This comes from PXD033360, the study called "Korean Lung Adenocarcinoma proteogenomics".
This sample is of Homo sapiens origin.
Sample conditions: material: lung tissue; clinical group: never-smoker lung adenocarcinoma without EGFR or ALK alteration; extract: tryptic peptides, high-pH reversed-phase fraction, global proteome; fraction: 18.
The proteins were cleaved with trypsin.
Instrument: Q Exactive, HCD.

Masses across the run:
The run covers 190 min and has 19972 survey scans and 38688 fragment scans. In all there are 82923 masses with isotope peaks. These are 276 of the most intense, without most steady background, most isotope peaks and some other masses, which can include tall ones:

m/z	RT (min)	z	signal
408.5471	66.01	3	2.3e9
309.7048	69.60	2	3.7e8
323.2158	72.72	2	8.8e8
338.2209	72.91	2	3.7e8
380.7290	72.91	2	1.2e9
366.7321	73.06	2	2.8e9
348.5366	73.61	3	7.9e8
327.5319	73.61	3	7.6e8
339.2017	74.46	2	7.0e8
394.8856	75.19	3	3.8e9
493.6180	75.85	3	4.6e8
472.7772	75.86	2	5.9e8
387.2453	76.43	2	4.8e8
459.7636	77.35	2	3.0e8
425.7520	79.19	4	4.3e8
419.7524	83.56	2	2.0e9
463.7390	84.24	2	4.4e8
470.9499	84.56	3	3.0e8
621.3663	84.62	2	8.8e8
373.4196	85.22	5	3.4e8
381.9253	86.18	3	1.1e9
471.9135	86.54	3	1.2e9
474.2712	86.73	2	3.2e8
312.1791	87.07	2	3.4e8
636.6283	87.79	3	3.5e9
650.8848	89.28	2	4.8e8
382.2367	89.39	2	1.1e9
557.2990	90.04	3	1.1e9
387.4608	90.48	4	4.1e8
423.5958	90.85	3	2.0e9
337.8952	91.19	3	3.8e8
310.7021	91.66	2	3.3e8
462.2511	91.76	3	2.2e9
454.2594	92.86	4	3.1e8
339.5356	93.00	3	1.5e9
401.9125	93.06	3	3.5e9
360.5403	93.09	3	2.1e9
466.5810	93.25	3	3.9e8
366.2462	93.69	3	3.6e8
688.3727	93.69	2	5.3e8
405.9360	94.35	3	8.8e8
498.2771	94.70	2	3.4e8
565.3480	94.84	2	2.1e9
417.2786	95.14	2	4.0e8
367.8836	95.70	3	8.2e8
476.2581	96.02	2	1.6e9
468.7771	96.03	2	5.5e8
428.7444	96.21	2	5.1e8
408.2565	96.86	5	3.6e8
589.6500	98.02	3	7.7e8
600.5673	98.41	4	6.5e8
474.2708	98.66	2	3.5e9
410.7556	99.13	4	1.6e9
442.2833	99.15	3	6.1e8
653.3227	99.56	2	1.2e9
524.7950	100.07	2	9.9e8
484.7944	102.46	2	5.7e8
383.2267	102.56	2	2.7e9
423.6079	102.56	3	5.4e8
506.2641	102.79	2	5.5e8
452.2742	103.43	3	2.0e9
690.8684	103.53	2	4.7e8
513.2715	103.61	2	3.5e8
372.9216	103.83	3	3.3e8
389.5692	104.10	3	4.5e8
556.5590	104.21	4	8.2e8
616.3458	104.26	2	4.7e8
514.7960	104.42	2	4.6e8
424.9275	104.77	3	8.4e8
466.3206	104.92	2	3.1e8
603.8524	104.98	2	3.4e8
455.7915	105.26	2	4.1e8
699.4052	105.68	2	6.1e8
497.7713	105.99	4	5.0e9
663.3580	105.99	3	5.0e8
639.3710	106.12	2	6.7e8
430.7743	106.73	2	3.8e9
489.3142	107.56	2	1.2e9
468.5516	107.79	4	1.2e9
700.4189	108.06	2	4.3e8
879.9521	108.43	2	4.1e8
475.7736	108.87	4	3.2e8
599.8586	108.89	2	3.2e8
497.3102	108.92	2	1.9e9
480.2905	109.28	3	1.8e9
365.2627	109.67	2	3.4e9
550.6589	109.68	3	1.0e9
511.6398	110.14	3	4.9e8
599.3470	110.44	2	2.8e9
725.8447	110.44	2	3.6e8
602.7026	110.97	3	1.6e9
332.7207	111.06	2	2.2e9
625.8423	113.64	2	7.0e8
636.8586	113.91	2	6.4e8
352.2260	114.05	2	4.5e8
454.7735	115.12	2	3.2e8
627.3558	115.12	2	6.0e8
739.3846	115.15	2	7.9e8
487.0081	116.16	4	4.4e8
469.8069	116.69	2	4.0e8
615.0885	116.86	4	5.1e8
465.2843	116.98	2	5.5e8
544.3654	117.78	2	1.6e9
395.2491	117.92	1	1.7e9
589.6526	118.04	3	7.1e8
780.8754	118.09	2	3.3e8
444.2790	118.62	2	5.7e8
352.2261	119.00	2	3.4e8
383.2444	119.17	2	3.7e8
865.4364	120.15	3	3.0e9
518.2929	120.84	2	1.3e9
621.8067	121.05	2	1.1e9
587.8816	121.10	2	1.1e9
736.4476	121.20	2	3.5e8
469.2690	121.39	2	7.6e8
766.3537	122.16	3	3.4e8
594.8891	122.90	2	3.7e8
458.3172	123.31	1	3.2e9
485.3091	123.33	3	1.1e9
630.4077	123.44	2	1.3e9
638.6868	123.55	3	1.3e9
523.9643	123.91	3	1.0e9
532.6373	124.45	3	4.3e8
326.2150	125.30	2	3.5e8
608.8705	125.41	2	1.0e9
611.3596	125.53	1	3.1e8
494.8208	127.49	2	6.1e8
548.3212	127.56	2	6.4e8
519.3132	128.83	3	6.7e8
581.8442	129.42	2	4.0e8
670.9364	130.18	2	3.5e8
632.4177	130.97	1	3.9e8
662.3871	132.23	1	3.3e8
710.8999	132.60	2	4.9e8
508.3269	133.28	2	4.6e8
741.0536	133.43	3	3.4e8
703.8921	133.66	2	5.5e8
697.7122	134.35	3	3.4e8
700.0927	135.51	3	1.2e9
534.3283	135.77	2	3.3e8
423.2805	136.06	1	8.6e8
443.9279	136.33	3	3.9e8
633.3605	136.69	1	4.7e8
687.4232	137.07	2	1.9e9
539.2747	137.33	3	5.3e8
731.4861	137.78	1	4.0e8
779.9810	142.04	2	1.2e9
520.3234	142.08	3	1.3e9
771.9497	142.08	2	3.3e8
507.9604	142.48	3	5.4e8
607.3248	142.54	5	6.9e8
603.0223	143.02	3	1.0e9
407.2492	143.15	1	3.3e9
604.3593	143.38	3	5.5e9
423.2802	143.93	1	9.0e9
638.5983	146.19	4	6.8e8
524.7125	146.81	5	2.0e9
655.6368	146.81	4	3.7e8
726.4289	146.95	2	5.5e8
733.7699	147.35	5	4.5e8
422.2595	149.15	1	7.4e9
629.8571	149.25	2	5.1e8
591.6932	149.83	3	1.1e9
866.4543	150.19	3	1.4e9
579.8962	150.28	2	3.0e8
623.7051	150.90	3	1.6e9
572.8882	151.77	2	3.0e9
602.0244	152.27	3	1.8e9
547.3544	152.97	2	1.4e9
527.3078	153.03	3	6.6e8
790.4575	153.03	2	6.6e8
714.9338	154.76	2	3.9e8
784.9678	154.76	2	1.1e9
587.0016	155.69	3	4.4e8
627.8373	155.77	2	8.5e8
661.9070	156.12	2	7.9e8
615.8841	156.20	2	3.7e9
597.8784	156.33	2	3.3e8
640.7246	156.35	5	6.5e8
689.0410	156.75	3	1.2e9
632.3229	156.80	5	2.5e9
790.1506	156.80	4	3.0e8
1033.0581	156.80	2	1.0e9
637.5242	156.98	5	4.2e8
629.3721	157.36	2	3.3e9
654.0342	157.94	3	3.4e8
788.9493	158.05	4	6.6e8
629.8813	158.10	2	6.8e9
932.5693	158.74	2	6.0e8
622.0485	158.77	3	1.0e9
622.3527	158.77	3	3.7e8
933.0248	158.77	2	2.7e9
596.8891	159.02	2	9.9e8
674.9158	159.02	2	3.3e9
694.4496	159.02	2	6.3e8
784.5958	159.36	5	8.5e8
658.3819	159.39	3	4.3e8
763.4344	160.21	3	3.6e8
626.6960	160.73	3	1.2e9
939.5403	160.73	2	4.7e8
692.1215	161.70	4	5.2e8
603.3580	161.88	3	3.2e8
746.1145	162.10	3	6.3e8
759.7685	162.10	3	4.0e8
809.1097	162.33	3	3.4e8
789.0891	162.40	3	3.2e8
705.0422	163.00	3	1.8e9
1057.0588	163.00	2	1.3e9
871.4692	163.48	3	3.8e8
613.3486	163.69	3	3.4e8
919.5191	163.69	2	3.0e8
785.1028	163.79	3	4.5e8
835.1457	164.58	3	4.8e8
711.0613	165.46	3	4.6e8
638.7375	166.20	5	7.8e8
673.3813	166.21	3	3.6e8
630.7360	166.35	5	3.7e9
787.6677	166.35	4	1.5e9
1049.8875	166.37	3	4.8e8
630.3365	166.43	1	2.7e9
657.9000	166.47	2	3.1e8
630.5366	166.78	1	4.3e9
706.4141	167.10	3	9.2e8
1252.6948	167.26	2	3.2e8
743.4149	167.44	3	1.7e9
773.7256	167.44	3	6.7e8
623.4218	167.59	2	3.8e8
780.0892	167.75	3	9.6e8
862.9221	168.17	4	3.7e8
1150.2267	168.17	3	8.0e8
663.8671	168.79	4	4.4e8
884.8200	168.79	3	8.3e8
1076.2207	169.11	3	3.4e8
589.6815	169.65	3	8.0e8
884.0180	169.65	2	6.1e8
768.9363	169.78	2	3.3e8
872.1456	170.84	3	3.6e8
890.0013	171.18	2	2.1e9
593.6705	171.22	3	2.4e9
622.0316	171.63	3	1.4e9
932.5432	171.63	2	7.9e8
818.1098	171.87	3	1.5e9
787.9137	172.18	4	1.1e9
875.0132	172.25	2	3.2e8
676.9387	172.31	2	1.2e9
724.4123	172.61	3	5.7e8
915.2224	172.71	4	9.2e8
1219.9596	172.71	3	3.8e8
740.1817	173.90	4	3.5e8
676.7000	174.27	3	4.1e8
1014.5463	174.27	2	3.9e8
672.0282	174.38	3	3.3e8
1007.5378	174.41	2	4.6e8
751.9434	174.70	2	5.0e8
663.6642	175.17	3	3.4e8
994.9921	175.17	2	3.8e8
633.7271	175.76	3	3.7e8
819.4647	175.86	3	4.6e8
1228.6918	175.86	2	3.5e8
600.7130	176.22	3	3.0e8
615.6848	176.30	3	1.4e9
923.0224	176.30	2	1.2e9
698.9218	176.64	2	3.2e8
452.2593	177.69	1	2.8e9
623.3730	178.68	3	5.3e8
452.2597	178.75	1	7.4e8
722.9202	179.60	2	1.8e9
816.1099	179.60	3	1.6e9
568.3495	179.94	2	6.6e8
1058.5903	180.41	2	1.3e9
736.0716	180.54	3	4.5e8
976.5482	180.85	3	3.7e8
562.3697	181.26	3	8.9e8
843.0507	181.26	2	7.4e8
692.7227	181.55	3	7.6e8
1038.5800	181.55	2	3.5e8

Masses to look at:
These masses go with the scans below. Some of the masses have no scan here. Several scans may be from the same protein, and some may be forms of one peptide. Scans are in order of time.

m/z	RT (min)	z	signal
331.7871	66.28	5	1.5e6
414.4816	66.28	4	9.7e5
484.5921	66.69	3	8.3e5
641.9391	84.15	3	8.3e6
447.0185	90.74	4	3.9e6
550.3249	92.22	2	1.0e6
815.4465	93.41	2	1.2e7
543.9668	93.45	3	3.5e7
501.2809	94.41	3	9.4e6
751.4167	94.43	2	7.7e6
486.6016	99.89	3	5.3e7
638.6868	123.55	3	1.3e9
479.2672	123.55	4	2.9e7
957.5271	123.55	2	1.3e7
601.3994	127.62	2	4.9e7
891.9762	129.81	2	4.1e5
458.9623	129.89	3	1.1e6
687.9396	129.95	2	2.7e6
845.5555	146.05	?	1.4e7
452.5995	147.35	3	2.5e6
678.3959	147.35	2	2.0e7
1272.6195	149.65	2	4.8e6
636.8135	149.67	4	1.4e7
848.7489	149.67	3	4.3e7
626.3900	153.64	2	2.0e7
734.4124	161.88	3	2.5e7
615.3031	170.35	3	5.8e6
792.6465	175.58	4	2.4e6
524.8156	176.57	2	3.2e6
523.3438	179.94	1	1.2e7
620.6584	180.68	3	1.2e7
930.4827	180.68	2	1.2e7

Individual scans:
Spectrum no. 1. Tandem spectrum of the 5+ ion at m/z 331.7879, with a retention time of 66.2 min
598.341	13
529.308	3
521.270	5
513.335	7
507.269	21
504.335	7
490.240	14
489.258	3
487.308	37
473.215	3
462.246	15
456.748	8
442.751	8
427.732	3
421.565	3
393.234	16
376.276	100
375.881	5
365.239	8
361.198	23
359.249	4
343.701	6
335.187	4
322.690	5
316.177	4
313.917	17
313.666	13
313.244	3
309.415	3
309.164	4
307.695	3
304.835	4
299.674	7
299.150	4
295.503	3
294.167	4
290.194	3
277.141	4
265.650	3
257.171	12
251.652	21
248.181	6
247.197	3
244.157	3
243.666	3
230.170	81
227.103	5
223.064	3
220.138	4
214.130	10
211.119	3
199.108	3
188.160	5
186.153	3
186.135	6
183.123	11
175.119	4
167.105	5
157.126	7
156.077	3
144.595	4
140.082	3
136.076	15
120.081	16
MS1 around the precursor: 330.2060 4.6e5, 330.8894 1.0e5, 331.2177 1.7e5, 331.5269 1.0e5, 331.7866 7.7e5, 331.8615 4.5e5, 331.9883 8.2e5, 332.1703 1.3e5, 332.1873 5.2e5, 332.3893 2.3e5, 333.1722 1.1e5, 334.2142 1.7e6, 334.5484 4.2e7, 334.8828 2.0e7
What each peak is: 376.28 -> y1, 513.34 -> y2, 257.17 -> y2²⁺, 307.70 -> y3²⁺, 375.88 -> y7³⁺, 421.57 -> y8³⁺, 393.23 -> b1, 265.65 -> b2²⁺, 343.70 -> b3²⁺, 456.75 -> b5²⁺, 304.84 -> b5³⁺, 521.27 -> b6²⁺, 359.25 -> y1-NH3, 427.73 -> y5-H2O²⁺, 335.19 -> b3-NH3²⁺, 365.24 -> a1, 136.08 -> Imm-Y, 230.17 -> intact tag
Proposed peptides:
  [TMT6plex]-YHRPEETHK[TMT6plex] (prob. 0.99)

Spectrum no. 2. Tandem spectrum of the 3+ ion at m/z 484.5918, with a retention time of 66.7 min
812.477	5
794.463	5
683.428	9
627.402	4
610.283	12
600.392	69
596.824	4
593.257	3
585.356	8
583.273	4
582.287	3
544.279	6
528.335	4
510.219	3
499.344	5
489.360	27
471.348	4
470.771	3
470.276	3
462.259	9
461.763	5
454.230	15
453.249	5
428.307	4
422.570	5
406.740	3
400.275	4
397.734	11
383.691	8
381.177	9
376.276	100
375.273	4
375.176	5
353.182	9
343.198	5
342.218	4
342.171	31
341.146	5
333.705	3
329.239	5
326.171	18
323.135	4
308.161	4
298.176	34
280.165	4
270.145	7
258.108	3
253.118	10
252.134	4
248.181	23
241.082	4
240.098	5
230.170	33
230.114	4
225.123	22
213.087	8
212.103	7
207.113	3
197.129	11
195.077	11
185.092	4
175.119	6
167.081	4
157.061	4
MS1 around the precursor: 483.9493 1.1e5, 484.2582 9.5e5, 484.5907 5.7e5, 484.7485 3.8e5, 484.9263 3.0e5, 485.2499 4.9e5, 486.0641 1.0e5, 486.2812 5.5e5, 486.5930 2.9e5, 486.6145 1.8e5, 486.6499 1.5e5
What each peak is: no ion series assigned
Proposed peptides: no reliable match

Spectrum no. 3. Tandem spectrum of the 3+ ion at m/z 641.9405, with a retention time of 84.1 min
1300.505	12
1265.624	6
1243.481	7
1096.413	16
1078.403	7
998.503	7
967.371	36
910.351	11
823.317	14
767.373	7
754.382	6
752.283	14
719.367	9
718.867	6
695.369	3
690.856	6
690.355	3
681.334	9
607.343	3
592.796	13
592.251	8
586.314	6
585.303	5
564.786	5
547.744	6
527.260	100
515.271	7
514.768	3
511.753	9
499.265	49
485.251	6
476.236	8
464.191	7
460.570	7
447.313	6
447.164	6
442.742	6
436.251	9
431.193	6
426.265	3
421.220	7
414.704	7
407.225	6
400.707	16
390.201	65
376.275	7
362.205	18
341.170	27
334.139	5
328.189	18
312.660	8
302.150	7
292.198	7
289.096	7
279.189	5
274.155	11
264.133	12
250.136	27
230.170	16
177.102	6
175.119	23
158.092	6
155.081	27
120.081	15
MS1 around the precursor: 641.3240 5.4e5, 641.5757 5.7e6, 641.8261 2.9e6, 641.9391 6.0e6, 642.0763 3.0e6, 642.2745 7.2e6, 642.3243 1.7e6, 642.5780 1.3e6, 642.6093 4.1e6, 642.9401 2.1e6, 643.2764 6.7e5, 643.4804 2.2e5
What each peak is: 175.12 -> y1, 464.19 -> y3, 592.25 -> y4, 752.28 -> y5, 823.32 -> y6, 910.35 -> y7, 967.37 -> y8, 1096.41 -> y9, 1243.48 -> y10, 1300.51 -> y11, 390.20 -> b1, 527.26 -> b2, 264.13 -> b2²⁺, 312.66 -> b3²⁺, 681.33 -> b4, 341.17 -> b4²⁺, 414.70 -> b5²⁺, 158.09 -> y1-NH3, 447.16 -> y3-NH3, 1078.40 -> y9-H2O, 362.21 -> a1, 499.27 -> a2, 155.08 -> int. PG, 289.10 -> int. C[Carbamidomethyl]Q, 302.15 -> int. PGF, 334.14 -> int. GFE, 431.19 -> int. PGFE, 120.08 -> Imm-F, 230.17 -> intact tag
Proposed peptides:
  [TMT6plex]-C[Carbamidomethyl]HPGFEGSAC[Carbamidomethyl]QC[Carbamidomethyl]ER (prob. 0.99)

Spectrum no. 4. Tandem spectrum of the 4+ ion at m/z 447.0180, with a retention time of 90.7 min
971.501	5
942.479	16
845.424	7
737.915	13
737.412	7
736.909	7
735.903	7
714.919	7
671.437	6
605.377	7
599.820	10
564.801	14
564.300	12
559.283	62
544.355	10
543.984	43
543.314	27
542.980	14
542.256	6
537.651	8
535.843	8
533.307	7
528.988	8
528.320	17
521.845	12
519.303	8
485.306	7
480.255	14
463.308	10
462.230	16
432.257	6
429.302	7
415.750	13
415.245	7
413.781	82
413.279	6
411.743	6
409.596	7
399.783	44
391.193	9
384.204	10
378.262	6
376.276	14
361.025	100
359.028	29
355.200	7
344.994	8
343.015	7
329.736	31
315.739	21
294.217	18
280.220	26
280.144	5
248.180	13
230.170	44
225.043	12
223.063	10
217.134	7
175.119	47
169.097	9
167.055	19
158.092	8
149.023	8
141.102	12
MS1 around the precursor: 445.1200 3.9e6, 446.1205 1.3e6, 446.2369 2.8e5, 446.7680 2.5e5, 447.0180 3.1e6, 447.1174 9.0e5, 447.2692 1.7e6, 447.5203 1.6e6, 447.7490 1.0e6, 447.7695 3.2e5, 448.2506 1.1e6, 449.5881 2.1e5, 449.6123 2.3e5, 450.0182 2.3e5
What each peak is: 175.12 -> y1, 391.19 -> y3, 462.23 -> y4, 559.28 -> y5, 280.14 -> y5²⁺, 480.26 -> y8²⁺, 564.30 -> y10²⁺, 599.82 -> y11²⁺, 294.22 -> b1²⁺, 329.74 -> b2²⁺, 378.26 -> b3²⁺, 413.78 -> b4²⁺, 535.84 -> b6²⁺, 409.60 -> b7³⁺, 537.65 -> b11³⁺, 158.09 -> y1-NH3, 542.26 -> y5-NH3, 845.42 -> y7-NH3, 942.48 -> y8-NH3, 605.38 -> b7-NH3²⁺, 230.17 -> intact tag, 564.80 -> y10²⁺ iso1
Proposed peptides:
  [TMT6plex]-K[TMT6plex]APAPFRPASER (prob. 0.99)

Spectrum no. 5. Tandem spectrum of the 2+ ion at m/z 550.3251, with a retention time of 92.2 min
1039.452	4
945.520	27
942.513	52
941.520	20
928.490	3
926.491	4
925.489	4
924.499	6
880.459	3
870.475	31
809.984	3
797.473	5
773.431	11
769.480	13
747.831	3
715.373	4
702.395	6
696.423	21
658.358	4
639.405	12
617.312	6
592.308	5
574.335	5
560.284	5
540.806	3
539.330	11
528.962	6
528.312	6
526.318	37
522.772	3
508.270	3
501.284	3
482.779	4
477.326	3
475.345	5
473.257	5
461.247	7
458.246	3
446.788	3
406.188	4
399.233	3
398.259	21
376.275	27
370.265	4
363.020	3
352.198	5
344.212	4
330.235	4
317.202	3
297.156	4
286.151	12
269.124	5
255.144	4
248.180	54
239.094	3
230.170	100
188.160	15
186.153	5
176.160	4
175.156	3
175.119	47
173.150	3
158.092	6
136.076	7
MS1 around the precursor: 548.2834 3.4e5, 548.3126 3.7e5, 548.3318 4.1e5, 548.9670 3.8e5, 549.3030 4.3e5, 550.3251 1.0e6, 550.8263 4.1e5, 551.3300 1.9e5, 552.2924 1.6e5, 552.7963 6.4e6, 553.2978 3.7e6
What each peak is: 175.12 -> y1, 461.25 -> y4, 574.34 -> y5, 702.40 -> y6, 773.43 -> y7, 398.26 -> b2, 526.32 -> b3, 639.41 -> b4, 696.42 -> b5, 797.47 -> b6, 158.09 -> y1-NH3, 286.15 -> y2-NH3, 370.27 -> a2, 769.48 -> a6, 230.17 -> intact tag
Proposed peptides:
  [TMT6plex]-PAQLGTQR (prob. 0.99)

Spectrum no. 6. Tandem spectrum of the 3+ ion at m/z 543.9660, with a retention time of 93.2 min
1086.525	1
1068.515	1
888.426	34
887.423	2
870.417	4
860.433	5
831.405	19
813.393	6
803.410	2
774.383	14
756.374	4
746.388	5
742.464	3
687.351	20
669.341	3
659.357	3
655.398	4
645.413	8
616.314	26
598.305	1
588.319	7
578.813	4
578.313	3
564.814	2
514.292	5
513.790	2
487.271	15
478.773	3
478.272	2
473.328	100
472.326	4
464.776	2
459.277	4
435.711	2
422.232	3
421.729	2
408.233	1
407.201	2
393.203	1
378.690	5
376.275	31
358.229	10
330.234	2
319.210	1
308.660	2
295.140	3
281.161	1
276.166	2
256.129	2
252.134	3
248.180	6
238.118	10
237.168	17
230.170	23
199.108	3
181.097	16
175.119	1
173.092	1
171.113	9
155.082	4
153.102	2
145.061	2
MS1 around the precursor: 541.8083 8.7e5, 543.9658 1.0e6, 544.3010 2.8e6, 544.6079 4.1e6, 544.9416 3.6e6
What each peak is: 376.28 -> y1, 473.33 -> y2, 237.17 -> y2²⁺, 645.41 -> y4, 742.46 -> y5, 358.23 -> b1, 487.27 -> b2, 616.31 -> b3, 687.35 -> b4, 774.38 -> b5, 831.41 -> b6, 888.43 -> b7, 1086.53 -> b9, 598.31 -> b3-H2O, 669.34 -> b4-H2O, 756.37 -> b5-H2O, 813.39 -> b6-H2O, 870.42 -> b7-H2O, 1068.52 -> b9-H2O, 330.23 -> a1, 459.28 -> a2, 588.32 -> a3, 659.36 -> a4, 746.39 -> a5, 803.41 -> a6, 860.43 -> a7, 145.06 -> int. SG, 155.08 -> int. GP, 171.11 -> int. PT-CO, 173.09 -> int. TA, 181.10 -> int. PT-H2O, 199.11 -> int. PT, 238.12 -> int. GPT-H2O, 256.13 -> int. GPT, 230.17 -> intact tag
Proposed peptides:
  [TMT6plex]-QEEASGGPTAPK[TMT6plex] (prob. 0.99)

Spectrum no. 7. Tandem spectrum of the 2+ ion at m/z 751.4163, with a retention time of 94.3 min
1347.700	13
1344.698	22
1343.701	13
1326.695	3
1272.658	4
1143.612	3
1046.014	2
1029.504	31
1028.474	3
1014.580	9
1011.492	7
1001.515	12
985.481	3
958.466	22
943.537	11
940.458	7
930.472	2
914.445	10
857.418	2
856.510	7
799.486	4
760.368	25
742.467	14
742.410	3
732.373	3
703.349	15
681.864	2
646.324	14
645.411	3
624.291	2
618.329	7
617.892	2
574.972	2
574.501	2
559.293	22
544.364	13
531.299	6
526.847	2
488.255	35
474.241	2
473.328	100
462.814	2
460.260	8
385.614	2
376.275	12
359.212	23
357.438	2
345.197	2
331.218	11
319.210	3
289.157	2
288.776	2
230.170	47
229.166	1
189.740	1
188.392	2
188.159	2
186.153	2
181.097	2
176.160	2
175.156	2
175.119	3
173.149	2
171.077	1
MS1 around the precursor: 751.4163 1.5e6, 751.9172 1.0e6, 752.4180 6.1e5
Compared with scan 6, the neutral mass is about 128.06 Da lighter. The peaks in common include that scan's y1, y2, y4 and y5. Shifted by that mass: that scan's b2 to 359.21 (b1 here), b3 to 488.26 (b2 here), b4 to 559.29 (b3 here), b5 to 646.32 (b4 here), b6 to 703.35 (b5 here).
What each peak is: 376.28 -> y1, 473.33 -> y2, 544.36 -> y3, 645.41 -> y4, 742.47 -> y5, 799.49 -> y6, 856.51 -> y7, 943.54 -> y8, 1014.58 -> y9, 1143.61 -> y10, 359.21 -> b1, 488.26 -> b2, 559.29 -> b3, 646.32 -> b4, 703.35 -> b5, 760.37 -> b6, 857.42 -> b7, 958.47 -> b8, 1029.50 -> b9, 940.46 -> b8-H2O, 1011.49 -> b9-H2O, 331.22 -> a1, 460.26 -> a2, 531.30 -> a3, 618.33 -> a4, 732.37 -> a6, 930.47 -> a8, 1001.52 -> a9, 742.41 -> parent-H2O²⁺, 230.17 -> intact tag
Proposed peptides:
  [TMT6plex]-EEASGGPTAPK[TMT6plex] (prob. 0.99)

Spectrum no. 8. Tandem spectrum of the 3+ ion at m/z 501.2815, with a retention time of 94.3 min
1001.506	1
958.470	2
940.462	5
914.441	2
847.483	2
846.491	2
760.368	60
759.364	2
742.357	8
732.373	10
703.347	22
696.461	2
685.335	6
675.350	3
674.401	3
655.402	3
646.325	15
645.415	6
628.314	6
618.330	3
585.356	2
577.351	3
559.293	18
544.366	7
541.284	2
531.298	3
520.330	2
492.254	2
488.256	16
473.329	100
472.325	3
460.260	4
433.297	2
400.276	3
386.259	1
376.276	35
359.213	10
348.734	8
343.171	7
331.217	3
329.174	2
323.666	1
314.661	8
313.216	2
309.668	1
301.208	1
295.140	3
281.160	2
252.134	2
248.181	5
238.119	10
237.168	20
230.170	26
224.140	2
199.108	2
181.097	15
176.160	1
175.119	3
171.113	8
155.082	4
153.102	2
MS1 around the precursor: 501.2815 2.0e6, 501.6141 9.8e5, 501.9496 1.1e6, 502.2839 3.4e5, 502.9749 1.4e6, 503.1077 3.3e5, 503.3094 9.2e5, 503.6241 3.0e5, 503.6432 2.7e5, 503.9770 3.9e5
The same neutral mass as scan 7, in a different charge state and at about the same time. The peaks in common include that scan's b4, b5, b6, b8, y1, y2, y3 and y4.
What each peak is: 376.28 -> y1, 473.33 -> y2, 237.17 -> y2²⁺, 544.37 -> y3, 645.42 -> y4, 359.21 -> b1, 488.26 -> b2, 559.29 -> b3, 646.33 -> b4, 703.35 -> b5, 760.37 -> b6, 958.47 -> b8, 541.28 -> b3-H2O, 628.31 -> b4-H2O, 685.34 -> b5-H2O, 742.36 -> b6-H2O, 940.46 -> b8-H2O, 331.22 -> a1, 460.26 -> a2, 531.30 -> a3, 618.33 -> a4, 675.35 -> a5, 732.37 -> a6, 155.08 -> int. GP, 171.11 -> int. PT-CO, 181.10 -> int. PT-H2O, 199.11 -> int. PT, 230.17 -> intact tag
Proposed peptides:
  [TMT6plex]-EEASGGPTAPK[TMT6plex] (prob. 0.99)

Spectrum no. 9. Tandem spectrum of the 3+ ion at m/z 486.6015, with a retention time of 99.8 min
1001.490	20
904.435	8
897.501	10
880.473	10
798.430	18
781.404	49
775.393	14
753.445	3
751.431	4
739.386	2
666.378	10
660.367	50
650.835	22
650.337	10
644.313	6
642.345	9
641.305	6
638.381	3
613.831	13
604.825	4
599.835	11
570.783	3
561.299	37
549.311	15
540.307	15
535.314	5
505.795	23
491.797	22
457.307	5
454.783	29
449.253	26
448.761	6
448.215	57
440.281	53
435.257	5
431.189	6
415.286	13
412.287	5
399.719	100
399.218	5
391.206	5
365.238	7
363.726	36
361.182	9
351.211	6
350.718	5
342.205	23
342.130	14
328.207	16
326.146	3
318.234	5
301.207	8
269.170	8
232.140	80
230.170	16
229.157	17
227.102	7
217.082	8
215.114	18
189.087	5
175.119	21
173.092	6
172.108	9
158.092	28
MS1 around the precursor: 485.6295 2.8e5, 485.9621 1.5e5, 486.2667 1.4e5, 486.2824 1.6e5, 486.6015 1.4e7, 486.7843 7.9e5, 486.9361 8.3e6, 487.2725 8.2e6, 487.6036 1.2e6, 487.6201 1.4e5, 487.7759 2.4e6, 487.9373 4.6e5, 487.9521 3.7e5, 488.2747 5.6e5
What each peak is: 175.12 -> y1, 232.14 -> y2, 361.18 -> y3, 448.22 -> y4, 561.30 -> y5, 660.37 -> y6, 775.39 -> y7, 904.44 -> y8, 1001.49 -> y9, 301.21 -> b1, 457.31 -> b2, 229.16 -> b2²⁺, 342.21 -> b4²⁺, 798.43 -> b5, 399.72 -> b5²⁺, 897.50 -> b6, 449.25 -> b6²⁺, 505.80 -> b7²⁺, 549.31 -> b8²⁺, 613.83 -> b9²⁺, 642.35 -> b10²⁺, 158.09 -> y1-NH3, 215.11 -> y2-NH3, 431.19 -> y4-NH3, 570.78 -> y10-NH3²⁺, 440.28 -> b2-NH3, 269.17 -> b3-NH3²⁺, 666.38 -> b4-NH3, 781.40 -> b5-NH3, 391.21 -> b5-NH3²⁺, 880.47 -> b6-NH3, 540.31 -> b8-H2O²⁺, 604.83 -> b9-H2O²⁺, 189.09 -> int. SE-CO, 217.08 -> int. SE, 227.10 -> int. PE, 342.13 -> int. PED, 230.17 -> intact tag
Proposed peptides:
  [TMT6plex]-ARPEDVISEGR (prob. 0.99)

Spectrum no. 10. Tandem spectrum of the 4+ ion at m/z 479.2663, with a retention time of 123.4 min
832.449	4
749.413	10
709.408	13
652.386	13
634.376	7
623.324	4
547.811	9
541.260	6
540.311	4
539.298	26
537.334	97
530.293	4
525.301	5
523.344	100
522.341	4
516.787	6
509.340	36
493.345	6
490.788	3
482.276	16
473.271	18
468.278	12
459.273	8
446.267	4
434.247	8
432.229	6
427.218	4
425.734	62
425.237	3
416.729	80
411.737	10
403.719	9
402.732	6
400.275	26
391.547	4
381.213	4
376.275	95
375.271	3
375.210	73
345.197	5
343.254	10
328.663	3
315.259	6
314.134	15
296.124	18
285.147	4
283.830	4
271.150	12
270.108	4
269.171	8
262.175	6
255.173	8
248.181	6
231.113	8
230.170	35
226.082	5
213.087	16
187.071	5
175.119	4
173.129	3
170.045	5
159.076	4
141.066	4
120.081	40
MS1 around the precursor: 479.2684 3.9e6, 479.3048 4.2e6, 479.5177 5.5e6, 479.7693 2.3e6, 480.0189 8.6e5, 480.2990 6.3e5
What each peak is: 376.28 -> y1, 523.34 -> y2, 262.18 -> y2²⁺, 652.39 -> y3, 709.41 -> y4, 343.25 -> b1, 400.28 -> b2, 537.33 -> b3, 269.17 -> b3²⁺, 749.41 -> b5, 375.21 -> b5²⁺, 425.73 -> b6²⁺, 482.28 -> b7²⁺, 539.30 -> b8²⁺, 634.38 -> y3-H2O, 832.45 -> b6-H2O, 416.73 -> b6-H2O²⁺, 473.27 -> b7-H2O²⁺, 530.29 -> b8-H2O²⁺, 623.32 -> b10-NH3²⁺, 315.26 -> a1, 509.34 -> a3, 159.08 -> int. GE-CO, 187.07 -> int. GE, 213.09 -> int. PD, 296.12 -> int. PDT-H2O, 314.13 -> int. PDT, 427.22 -> int. PDTL, 541.26 -> int. PDTLN, 120.08 -> Imm-F, 230.17 -> intact tag
Proposed peptides:
  [TMT6plex]-LGHPDTLNQGEFK[TMT6plex] (prob. 0.99)

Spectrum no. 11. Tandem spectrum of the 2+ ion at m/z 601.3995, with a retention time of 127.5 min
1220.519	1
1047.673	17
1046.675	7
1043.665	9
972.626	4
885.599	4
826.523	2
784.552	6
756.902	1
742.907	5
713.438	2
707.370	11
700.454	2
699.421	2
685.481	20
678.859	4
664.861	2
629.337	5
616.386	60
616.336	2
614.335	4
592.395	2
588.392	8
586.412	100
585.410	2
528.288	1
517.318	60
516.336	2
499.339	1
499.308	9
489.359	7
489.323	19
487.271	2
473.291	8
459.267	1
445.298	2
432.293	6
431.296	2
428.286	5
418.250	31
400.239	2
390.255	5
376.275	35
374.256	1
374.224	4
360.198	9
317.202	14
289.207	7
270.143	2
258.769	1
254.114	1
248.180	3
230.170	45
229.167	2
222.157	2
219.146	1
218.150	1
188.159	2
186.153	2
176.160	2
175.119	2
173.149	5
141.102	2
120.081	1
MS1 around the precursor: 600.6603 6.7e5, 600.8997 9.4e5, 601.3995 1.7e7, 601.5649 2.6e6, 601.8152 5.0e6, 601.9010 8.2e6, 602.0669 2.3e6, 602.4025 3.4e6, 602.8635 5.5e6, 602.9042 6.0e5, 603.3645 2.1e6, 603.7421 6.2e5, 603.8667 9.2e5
What each peak is: 376.28 -> y1, 489.36 -> y2, 586.41 -> y3, 685.48 -> y4, 784.55 -> y5, 885.60 -> y6, 317.20 -> b1, 418.25 -> b2, 517.32 -> b3, 616.39 -> b4, 713.44 -> b5, 826.52 -> b6, 400.24 -> b2-H2O, 499.31 -> b3-H2O, 289.21 -> a1, 390.26 -> a2, 489.32 -> a3, 588.39 -> a4, 592.40 -> parent-H2O²⁺, 230.17 -> intact tag
Proposed peptides:
  [TMT6plex]-STVVPLK[TMT6plex] (prob. 0.99)

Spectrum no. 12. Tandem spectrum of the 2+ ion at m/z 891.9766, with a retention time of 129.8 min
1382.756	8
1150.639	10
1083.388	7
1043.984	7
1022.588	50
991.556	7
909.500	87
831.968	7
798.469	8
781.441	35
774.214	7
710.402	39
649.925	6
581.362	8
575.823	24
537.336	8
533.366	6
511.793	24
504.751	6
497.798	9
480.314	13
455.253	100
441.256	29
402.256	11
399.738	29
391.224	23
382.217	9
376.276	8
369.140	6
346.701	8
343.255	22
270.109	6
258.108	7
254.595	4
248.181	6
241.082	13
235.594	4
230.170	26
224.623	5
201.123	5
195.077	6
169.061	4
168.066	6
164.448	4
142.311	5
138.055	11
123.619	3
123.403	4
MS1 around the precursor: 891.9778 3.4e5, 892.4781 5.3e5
What each peak is: no ion series assigned
Proposed peptides: unknown

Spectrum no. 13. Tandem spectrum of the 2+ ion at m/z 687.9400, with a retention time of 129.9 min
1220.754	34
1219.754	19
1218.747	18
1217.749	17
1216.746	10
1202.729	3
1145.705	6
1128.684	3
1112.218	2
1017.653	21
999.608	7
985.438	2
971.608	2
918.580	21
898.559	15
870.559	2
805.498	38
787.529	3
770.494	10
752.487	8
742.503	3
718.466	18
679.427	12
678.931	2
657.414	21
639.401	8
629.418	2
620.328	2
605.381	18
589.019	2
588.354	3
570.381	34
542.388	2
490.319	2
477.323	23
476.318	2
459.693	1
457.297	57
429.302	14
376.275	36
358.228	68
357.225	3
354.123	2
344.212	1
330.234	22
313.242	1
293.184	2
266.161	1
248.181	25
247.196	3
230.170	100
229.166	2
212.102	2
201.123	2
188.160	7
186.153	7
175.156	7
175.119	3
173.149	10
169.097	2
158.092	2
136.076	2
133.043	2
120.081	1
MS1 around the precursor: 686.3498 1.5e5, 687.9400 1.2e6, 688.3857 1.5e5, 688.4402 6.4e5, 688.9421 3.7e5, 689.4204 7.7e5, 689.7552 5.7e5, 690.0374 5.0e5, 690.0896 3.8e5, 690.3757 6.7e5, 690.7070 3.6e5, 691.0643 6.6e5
What each peak is: 376.28 -> y1, 477.32 -> y2, 605.38 -> y3, 718.47 -> y4, 805.50 -> y5, 918.58 -> y6, 1017.65 -> y7, 358.23 -> b1, 457.30 -> b2, 570.38 -> b3, 657.41 -> b4, 770.49 -> b5, 898.56 -> b6, 999.61 -> b7, 588.35 -> y3-NH3, 639.40 -> b4-H2O, 752.49 -> b5-H2O, 330.23 -> a1, 429.30 -> a2, 542.39 -> a3, 629.42 -> a4, 742.50 -> a5, 870.56 -> a6, 971.61 -> a7, 678.93 -> parent-H2O²⁺, 679.43 -> parent-NH3²⁺, 201.12 -> int. IS, 230.17 -> intact tag
Proposed peptides:
  [TMT6plex]-QVISLQTK[TMT6plex] (prob. 0.99)

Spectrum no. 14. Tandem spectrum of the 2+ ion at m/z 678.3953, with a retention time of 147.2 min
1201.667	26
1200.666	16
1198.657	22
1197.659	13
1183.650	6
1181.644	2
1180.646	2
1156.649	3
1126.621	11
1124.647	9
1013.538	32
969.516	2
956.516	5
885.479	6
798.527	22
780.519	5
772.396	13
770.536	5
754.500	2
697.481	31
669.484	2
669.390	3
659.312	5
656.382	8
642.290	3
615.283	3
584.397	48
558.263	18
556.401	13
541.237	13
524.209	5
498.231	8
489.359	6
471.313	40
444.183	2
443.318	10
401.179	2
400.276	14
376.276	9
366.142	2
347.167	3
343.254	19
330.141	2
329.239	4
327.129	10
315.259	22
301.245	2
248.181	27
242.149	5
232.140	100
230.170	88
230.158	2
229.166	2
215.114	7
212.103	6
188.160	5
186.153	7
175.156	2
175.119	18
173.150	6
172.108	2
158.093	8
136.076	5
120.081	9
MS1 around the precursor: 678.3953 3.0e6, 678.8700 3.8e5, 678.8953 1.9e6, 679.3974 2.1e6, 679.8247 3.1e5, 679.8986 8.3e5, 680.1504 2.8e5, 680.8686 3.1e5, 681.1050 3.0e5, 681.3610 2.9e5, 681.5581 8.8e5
What each peak is: 175.12 -> y1, 232.14 -> y2, 347.17 -> y3, 558.26 -> y5, 659.31 -> y6, 772.40 -> y7, 885.48 -> y8, 956.52 -> y9, 1013.54 -> y10, 343.25 -> b1, 400.28 -> b2, 471.31 -> b3, 584.40 -> b4, 697.48 -> b5, 798.53 -> b6, 1124.65 -> b9, 158.09 -> y1-NH3, 215.11 -> y2-NH3, 330.14 -> y3-NH3, 444.18 -> y4-NH3, 541.24 -> y5-NH3, 642.29 -> y6-NH3, 780.52 -> b6-H2O, 315.26 -> a1, 443.32 -> a3, 556.40 -> a4, 669.48 -> a5, 770.54 -> a6, 669.39 -> parent-H2O²⁺, 212.10 -> int. PN, 242.15 -> int. GAI, 327.13 -> int. PND, 230.17 -> intact tag
Proposed peptides:
  [TMT6plex]-LGAILTPNDGR (prob. 0.99)

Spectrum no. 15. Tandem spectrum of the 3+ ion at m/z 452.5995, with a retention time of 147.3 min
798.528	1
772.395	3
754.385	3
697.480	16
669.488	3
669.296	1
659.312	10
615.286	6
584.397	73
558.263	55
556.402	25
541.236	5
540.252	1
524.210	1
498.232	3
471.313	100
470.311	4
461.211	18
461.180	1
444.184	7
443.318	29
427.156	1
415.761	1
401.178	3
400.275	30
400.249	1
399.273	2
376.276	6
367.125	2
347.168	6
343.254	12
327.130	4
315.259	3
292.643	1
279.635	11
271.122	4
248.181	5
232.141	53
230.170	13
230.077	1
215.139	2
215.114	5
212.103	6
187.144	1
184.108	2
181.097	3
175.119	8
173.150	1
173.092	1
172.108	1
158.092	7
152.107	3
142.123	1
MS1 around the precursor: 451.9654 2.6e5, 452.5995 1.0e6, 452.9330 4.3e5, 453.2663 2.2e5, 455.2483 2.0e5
The same neutral mass as scan 14, in a different charge state and at about the same time. Shared peaks include that scan's b5, b6, y1, y2, y3, y5, y6 and y7.
What each peak is: 175.12 -> y1, 232.14 -> y2, 347.17 -> y3, 461.21 -> y4, 558.26 -> y5, 279.64 -> y5²⁺, 659.31 -> y6, 772.40 -> y7, 343.25 -> b1, 400.28 -> b2, 471.31 -> b3, 584.40 -> b4, 697.48 -> b5, 798.53 -> b6, 158.09 -> y1-NH3, 215.11 -> y2-NH3, 444.18 -> y4-NH3, 540.25 -> y5-H2O, 541.24 -> y5-NH3, 271.12 -> y5-NH3²⁺, 754.39 -> y7-H2O, 315.26 -> a1, 443.32 -> a3, 556.40 -> a4, 669.49 -> a5, 184.11 -> int. PN-CO, 187.14 -> int. LT-CO, 212.10 -> int. PN, 215.14 -> int. LT, 230.08 -> int. ND, 327.13 -> int. PND, 230.17 -> intact tag
Proposed peptides:
  [TMT6plex]-LGAILTPNDGR (prob. 0.99)

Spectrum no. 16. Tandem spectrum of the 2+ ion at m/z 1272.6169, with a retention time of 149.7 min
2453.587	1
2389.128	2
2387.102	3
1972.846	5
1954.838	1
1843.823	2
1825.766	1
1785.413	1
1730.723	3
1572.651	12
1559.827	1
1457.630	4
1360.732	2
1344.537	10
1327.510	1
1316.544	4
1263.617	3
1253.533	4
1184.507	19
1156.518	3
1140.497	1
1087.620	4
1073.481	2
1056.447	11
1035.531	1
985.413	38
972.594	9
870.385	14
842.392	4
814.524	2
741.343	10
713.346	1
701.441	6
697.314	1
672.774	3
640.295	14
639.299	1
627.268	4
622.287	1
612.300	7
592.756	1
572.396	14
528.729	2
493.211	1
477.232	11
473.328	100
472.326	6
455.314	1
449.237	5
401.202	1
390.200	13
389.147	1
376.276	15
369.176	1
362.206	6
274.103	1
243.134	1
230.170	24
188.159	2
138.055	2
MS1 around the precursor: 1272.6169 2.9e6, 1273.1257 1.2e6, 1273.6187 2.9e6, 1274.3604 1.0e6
What each peak is: 376.28 -> y1, 473.33 -> y2, 572.40 -> y3, 701.44 -> y4, 814.52 -> y5, 972.59 -> y7, 1087.62 -> y8, 1360.73 -> y10, 1559.83 -> y12, 390.20 -> b1, 477.23 -> b2, 640.30 -> b3, 741.34 -> b4, 870.39 -> b5, 985.41 -> b6, 1056.45 -> b7, 1184.51 -> b8, 1344.54 -> b9, 1457.63 -> b10, 1572.65 -> b11, 1730.72 -> b13, 1972.85 -> b15, 455.31 -> y2-H2O, 622.29 -> b3-H2O, 1327.51 -> b9-NH3, 1954.84 -> b15-H2O, 362.21 -> a1, 449.24 -> a2, 612.30 -> a3, 713.35 -> a4, 842.39 -> a5, 1156.52 -> a8, 1316.54 -> a9, 1263.62 -> parent-H2O²⁺, 243.13 -> int. IE, 274.10 -> int. DGT, 389.15 -> int. C[Carbamidomethyl]ID, 401.20 -> int. GTIE, 230.17 -> intact tag
Proposed peptides:
  [TMT6plex]-C[Carbamidomethyl]SYTEDAQC[Carbamidomethyl]IDGTIEVPK[TMT6plex] (prob. 0.99)

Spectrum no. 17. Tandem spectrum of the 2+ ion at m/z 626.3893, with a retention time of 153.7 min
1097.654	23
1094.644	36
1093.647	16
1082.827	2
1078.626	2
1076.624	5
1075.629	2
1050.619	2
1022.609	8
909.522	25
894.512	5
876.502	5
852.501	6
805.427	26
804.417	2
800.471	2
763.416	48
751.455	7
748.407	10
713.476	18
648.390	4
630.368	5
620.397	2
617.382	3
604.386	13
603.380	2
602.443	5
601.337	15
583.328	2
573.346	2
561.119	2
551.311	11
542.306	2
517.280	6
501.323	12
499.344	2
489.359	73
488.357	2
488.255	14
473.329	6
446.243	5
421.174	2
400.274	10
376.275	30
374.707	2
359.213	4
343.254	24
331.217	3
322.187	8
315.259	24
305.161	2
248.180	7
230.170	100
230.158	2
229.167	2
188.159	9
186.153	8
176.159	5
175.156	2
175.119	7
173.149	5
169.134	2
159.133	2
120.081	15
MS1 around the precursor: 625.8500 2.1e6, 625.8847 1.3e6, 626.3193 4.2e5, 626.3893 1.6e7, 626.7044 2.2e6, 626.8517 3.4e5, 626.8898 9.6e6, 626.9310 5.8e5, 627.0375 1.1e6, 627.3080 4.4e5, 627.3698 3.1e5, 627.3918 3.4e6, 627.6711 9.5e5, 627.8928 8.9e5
What each peak is: 376.28 -> y1, 489.36 -> y2, 604.39 -> y3, 751.46 -> y4, 852.50 -> y5, 909.52 -> y6, 343.25 -> b1, 400.27 -> b2, 501.32 -> b3, 648.39 -> b4, 763.42 -> b5, 876.50 -> b6, 315.26 -> a1, 473.33 -> a3, 620.40 -> a4, 617.38 -> parent-H2O²⁺, 421.17 -> int. GTFD, 120.08 -> Imm-F, 230.17 -> intact tag
Proposed peptides:
  [TMT6plex]-IGTFDLK[TMT6plex] (prob. 0.99)

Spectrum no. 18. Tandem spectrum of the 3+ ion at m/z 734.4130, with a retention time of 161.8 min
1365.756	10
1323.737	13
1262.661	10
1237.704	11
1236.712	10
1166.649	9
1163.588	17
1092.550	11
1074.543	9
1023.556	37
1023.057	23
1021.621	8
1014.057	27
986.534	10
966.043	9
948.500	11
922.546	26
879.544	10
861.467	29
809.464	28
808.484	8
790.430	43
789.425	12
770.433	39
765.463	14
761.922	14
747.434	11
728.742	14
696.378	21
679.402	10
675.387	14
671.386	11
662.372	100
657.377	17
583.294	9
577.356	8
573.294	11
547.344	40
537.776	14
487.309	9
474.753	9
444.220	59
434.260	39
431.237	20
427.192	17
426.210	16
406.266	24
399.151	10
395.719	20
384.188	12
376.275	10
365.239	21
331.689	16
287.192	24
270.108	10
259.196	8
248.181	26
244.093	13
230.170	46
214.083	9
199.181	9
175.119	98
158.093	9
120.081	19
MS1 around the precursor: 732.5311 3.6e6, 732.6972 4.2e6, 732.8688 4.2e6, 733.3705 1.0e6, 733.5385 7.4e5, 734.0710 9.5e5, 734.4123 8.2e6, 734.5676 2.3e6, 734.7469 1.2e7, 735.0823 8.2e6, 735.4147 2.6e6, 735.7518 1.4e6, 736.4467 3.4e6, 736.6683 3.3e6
What each peak is: 175.12 -> y1, 444.22 -> y4, 770.43 -> y15²⁺, 287.19 -> b1, 434.26 -> b2, 547.34 -> b3, 662.37 -> b4, 790.43 -> b5, 861.47 -> b6, 948.50 -> b7, 1092.55 -> b9, 1163.59 -> b10, 1262.66 -> b11, 1014.06 -> b18²⁺, 158.09 -> y1-NH3, 426.21 -> y4-H2O, 427.19 -> y4-NH3, 583.29 -> y5-NH3, 696.38 -> y6-NH3, 808.48 -> y7-H2O, 809.46 -> y7-NH3, 922.55 -> y8-NH3, 1021.62 -> y9-NH3, 1236.71 -> y12-NH3, 1323.74 -> y13-NH3, 761.92 -> y15-NH3²⁺, 1074.54 -> b9-H2O, 259.20 -> a1, 406.27 -> a2, 728.74 -> parent-NH3³⁺, 244.09 -> int. DQ, 270.11 -> int. PGD, 120.08 -> Imm-F, 230.17 -> intact tag
Proposed peptides:
  [TMT6plex]-GFLDQASGSAVLLLRPGDR (prob. 0.99)

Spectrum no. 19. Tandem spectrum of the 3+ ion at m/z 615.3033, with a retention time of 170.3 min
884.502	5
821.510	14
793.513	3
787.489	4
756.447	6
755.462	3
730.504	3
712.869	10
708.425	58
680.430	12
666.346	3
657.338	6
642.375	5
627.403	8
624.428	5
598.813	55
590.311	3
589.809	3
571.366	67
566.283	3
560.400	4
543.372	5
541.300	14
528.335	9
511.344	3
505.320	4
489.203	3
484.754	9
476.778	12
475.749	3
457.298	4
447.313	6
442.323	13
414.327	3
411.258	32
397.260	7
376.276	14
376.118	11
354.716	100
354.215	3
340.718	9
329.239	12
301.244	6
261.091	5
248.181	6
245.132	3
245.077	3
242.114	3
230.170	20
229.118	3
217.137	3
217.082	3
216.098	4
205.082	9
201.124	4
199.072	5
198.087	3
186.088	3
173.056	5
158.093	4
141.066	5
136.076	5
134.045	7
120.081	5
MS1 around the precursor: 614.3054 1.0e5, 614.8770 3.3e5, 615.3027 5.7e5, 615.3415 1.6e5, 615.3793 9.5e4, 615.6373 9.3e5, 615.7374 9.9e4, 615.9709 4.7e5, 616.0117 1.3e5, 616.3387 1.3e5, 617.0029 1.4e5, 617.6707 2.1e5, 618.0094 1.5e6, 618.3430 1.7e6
What each peak is: 134.05 -> y1, 205.08 -> y2, 329.24 -> b1, 442.32 -> b2, 571.37 -> b3, 708.43 -> b4, 354.72 -> b4²⁺, 821.51 -> b5, 411.26 -> b5²⁺, 476.78 -> b6²⁺, 541.30 -> b7²⁺, 598.81 -> b8²⁺, 712.87 -> b10²⁺, 589.81 -> b8-H2O²⁺, 301.24 -> a1, 414.33 -> a2, 543.37 -> a3, 680.43 -> a4, 793.51 -> a5, 158.09 -> int. NA-CO, 186.09 -> int. NA, 198.09 -> int. TN-H2O, 199.07 -> int. DT-H2O, 201.12 -> int. DL-CO, 216.10 -> int. TN, 217.08 -> int. DT, 217.14 -> int. IM-CO, 229.12 -> int. DL, 245.08 -> int. ED, 245.13 -> int. IM, 261.09 -> int. ME, 376.12 -> int. MED, 489.20 -> int. IMED, 230.17 -> intact tag, 590.31 -> b8-H2O²⁺ iso1
Proposed peptides:
  [TMT6plex]-VIEHIMEDLDTNAD (prob. 0.99)

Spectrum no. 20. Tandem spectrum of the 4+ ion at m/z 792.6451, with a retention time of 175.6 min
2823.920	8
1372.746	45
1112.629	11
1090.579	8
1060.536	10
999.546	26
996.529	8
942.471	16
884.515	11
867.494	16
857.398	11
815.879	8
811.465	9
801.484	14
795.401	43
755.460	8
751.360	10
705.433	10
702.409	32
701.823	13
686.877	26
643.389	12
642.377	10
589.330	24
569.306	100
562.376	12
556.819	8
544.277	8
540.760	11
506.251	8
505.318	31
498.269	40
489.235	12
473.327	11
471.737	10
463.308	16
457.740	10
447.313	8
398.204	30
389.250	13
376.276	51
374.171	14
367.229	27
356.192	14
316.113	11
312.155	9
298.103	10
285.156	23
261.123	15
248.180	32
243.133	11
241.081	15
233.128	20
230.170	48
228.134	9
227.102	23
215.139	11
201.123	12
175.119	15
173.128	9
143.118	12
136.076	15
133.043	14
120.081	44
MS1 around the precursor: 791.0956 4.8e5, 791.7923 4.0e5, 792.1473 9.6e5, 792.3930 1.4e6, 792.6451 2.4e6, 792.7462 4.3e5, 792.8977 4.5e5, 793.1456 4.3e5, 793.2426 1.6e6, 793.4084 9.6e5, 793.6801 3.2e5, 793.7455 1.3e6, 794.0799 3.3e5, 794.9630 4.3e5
What each peak is: 175.12 -> y1, 389.25 -> y3, 589.33 -> y5, 702.41 -> y6, 801.48 -> y7, 367.23 -> b1, 498.27 -> b2, 569.31 -> b3, 285.16 -> b3²⁺, 795.40 -> b5, 398.20 -> b5²⁺, 942.47 -> b6, 471.74 -> b6²⁺, 884.52 -> y8-CH4SO, 999.55 -> y9-CH4SO, 1112.63 -> y10-CH4SO, 1372.75 -> y12-CH4SO, 298.10 -> int. EEG-H2O, 316.11 -> int. EEG, 374.17 -> int. PEF, 489.24 -> int. PYLD, 120.08 -> Imm-F, 133.04 -> Imm-C(cam), 136.08 -> Imm-Y, 230.17 -> intact tag
Proposed peptides:
  [TMT6plex]-HMAPEFC[Carbamidomethyl]SLEEGLPYLDM[Oxidation]VIAETLR picked at isotope +1 (prob. 0.80)
  [TMT6plex]-HMAPEFC[Carbamidomethyl]SLEEGLP[Oxidation]YLDMVIAETLR picked at isotope +1 (prob. 0.05)

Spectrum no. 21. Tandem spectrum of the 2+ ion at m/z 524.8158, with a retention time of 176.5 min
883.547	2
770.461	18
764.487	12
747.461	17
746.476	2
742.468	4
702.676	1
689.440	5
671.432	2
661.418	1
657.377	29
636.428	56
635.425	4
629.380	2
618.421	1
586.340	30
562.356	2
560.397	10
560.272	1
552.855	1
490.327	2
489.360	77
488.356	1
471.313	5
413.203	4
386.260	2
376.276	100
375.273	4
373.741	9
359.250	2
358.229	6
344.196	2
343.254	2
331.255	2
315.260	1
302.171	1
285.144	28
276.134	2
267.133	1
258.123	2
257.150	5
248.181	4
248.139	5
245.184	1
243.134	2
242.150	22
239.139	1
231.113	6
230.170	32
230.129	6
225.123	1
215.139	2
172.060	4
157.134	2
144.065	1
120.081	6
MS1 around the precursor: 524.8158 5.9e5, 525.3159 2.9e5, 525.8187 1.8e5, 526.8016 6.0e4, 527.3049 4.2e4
What each peak is: 376.28 -> y1, 489.36 -> y2, 636.43 -> y3, 764.49 -> y5, 172.06 -> b1, 285.14 -> b2, 413.20 -> b4, 560.27 -> b5, 359.25 -> y1-NH3, 618.42 -> y3-H2O, 747.46 -> y5-NH3, 267.13 -> b2-H2O, 144.07 -> a1, 257.15 -> a2, 242.15 -> int. LAG, 276.13 -> int. AGF, 120.08 -> Imm-F, 230.17 -> intact tag
Proposed peptides:
  [Acetyl]-ELAGFLK[TMT6plex] (prob. 0.75)

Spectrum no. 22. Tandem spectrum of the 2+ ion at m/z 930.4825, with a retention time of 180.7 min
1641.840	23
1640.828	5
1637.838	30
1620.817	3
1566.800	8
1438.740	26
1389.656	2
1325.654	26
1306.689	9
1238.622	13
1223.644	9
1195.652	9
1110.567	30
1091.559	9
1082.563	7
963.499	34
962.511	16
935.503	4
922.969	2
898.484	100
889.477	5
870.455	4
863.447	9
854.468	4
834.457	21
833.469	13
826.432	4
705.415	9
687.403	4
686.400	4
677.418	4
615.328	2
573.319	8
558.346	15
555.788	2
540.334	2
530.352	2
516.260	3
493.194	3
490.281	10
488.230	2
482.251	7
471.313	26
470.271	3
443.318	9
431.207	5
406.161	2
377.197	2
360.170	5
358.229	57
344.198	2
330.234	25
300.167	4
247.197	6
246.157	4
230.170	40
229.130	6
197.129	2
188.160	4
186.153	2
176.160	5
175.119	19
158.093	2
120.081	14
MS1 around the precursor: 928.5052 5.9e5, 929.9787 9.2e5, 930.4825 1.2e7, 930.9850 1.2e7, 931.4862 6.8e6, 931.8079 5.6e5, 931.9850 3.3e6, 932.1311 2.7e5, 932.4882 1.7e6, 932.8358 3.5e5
What each peak is: 175.12 -> y1, 246.16 -> y2, 377.20 -> y3, 490.28 -> y4, 1389.66 -> y11, 358.23 -> b1, 471.31 -> b2, 558.35 -> b3, 705.42 -> b4, 834.46 -> b5, 963.50 -> b6, 1110.57 -> b7, 1223.64 -> b8, 158.09 -> y1-NH3, 229.13 -> y2-NH3, 360.17 -> y3-NH3, 573.32 -> y5-CH4SO, 686.40 -> y6-CH4SO, 833.47 -> y7-CH4SO, 962.51 -> y8-CH4SO, 1091.56 -> y9-CH4SO, 1238.62 -> y10-CH4SO, 1325.65 -> y11-CH4SO, 1438.74 -> y12-CH4SO, 540.33 -> b3-H2O, 687.40 -> b4-H2O, 1306.69 -> b9-CH4SO, 330.23 -> a1, 443.32 -> a2, 530.35 -> a3, 677.42 -> a4, 935.50 -> a6, 1195.65 -> a8, 898.48 -> parent-CH4SO²⁺, 406.16 -> int. FEE, 493.19 -> int. SFEE, 120.08 -> Imm-F, 230.17 -> intact tag
Proposed peptides:
  [TMT6plex]-QLSFEEFIM[Oxidation]LMAR (prob. 0.99)

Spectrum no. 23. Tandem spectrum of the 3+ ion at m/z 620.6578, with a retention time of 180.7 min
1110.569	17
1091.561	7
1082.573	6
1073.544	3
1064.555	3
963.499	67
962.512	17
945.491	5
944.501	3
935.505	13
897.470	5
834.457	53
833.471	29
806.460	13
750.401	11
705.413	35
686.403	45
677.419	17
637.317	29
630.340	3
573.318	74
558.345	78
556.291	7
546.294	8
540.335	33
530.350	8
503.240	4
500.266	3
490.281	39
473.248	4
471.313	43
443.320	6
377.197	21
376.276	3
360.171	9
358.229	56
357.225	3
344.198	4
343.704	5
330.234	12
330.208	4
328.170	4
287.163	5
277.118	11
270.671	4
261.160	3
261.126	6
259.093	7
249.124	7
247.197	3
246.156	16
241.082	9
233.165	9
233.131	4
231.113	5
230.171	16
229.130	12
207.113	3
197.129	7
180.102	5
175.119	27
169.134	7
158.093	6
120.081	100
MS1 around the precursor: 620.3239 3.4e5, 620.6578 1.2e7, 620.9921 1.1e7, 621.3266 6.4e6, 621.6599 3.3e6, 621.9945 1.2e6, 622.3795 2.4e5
The same neutral mass as scan 22, at another charge and at about the same time. The peaks in common include that scan's b4, b5, b6, b7, y1, y2, y3 and y4.
What each peak is: 175.12 -> y1, 246.16 -> y2, 377.20 -> y3, 490.28 -> y4, 637.32 -> y5, 750.40 -> y6, 897.47 -> y7, 358.23 -> b1, 471.31 -> b2, 558.35 -> b3, 705.41 -> b4, 834.46 -> b5, 963.50 -> b6, 1110.57 -> b7, 158.09 -> y1-NH3, 229.13 -> y2-NH3, 360.17 -> y3-NH3, 573.32 -> y5-CH4SO, 686.40 -> y6-CH4SO, 833.47 -> y7-CH4SO, 962.51 -> y8-CH4SO, 1091.56 -> y9-CH4SO, 540.34 -> b3-H2O, 945.49 -> b6-H2O, 330.23 -> a1, 443.32 -> a2, 530.35 -> a3, 677.42 -> a4, 806.46 -> a5, 935.51 -> a6, 1082.57 -> a7, 233.13 -> int. IM[Oxidation]-CO, 233.17 -> int. FI-CO, 241.08 -> int. EE-H2O, 249.12 -> int. FE-CO, 259.09 -> int. EE, 261.13 -> int. IM[Oxidation], 261.16 -> int. FI, 277.12 -> int. FE, 120.08 -> Imm-F, 230.17 -> intact tag
Proposed peptides:
  [TMT6plex]-QLSFEEFIM[Oxidation]LMAR (prob. 0.99)

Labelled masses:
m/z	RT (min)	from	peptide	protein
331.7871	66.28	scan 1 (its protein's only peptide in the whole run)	[TMT6plex]-YHRPEETHK[TMT6plex]	CCAR1 (rests on one peptide)
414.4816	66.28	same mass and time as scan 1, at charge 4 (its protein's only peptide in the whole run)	[TMT6plex]-YHRPEETHK[TMT6plex]	CCAR1 (rests on one peptide)
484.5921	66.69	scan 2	not assigned	-
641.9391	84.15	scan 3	[TMT6plex]-C[Carbamidomethyl]HPGFEGSAC[Carbamidomethyl]QC[Carbamidomethyl]ER	ITGB2
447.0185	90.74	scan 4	[TMT6plex]-K[TMT6plex]APAPFRPASER	TNKS1BP1
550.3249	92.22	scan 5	[TMT6plex]-PAQLGTQR	TNKS1BP1
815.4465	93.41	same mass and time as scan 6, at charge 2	[TMT6plex]-QEEASGGPTAPK[TMT6plex]	VASP
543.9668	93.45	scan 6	[TMT6plex]-QEEASGGPTAPK[TMT6plex]	VASP
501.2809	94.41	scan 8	[TMT6plex]-EEASGGPTAPK[TMT6plex]	VASP
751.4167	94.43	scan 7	[TMT6plex]-EEASGGPTAPK[TMT6plex]	VASP
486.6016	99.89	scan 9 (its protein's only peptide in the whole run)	[TMT6plex]-ARPEDVISEGR	MPST (rests on one peptide)
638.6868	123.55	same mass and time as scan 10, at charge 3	[TMT6plex]-LGHPDTLNQGEFK[TMT6plex]	S100A9
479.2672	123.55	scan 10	[TMT6plex]-LGHPDTLNQGEFK[TMT6plex]	S100A9
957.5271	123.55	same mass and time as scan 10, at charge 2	[TMT6plex]-LGHPDTLNQGEFK[TMT6plex]	S100A9
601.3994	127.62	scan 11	[TMT6plex]-STVVPLK[TMT6plex]	APOH
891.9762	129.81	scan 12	not assigned	-
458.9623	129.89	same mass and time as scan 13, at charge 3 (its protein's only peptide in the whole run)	[TMT6plex]-QVISLQTK[TMT6plex]	MSH6 (rests on one peptide)
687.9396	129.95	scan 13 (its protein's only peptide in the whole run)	[TMT6plex]-QVISLQTK[TMT6plex]	MSH6 (rests on one peptide)
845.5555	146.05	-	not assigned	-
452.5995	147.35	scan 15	[TMT6plex]-LGAILTPNDGR	ITGB2
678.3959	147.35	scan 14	[TMT6plex]-LGAILTPNDGR	ITGB2
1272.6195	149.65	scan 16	[TMT6plex]-C[Carbamidomethyl]SYTEDAQC[Carbamidomethyl]IDGTIEVPK[TMT6plex]	APOH
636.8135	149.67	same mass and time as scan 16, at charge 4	[TMT6plex]-C[Carbamidomethyl]SYTEDAQC[Carbamidomethyl]IDGTIEVPK[TMT6plex]	APOH
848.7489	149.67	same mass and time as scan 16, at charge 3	[TMT6plex]-C[Carbamidomethyl]SYTEDAQC[Carbamidomethyl]IDGTIEVPK[TMT6plex]	APOH
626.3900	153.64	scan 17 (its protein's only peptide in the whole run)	[TMT6plex]-IGTFDLK[TMT6plex]	LBR (rests on one peptide)
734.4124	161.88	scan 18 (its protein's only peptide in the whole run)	[TMT6plex]-GFLDQASGSAVLLLRPGDR	COL8A1 (rests on one peptide)
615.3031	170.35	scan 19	[TMT6plex]-VIEHIMEDLDTNAD	S100A9
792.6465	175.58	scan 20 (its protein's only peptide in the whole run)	[TMT6plex]-HMAPEFC[Carbamidomethyl]SLEEGLPYLDM[Oxidation]VIAETLR picked at isotope +1 (site uncertain)	TBXAS1 (rests on one peptide)
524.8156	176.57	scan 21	[Acetyl]-ELAGFLK[TMT6plex] (uncertain)	-
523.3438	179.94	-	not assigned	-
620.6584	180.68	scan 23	[TMT6plex]-QLSFEEFIM[Oxidation]LMAR	S100A9
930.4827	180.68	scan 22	[TMT6plex]-QLSFEEFIM[Oxidation]LMAR	S100A9

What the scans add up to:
- Scans 3, 14 and 15: 2 peptides of Integrin beta-2 (ITGB2, P05107). These scans cover residues 275-285 and 564-577 of its 769 residues.
- Scans 4 and 5: 2 peptides of 182 kDa tankyrase-1-binding protein (TNKS1BP1, Q9C0C2). These scans cover residues 144-155 and 828-835 of its 1729 residues.
- Scans 6, 7 and 8: 2 peptides of Vasodilator-stimulated phosphoprotein (VASP, P50552). These scans cover residues 241-252 of its 380 residues.
- Scans 10, 19, 22 and 23: 3 peptides of Protein S100-A9 (S100A9, P06702). These scans cover residues 26-38, 58-71 and 73-85 of its 114 residues.
- Scans 11 and 16: 2 peptides of Beta-2-glycoprotein 1 (APOH, P02749). These scans cover residues 32-38 and 307-324 of its 345 residues.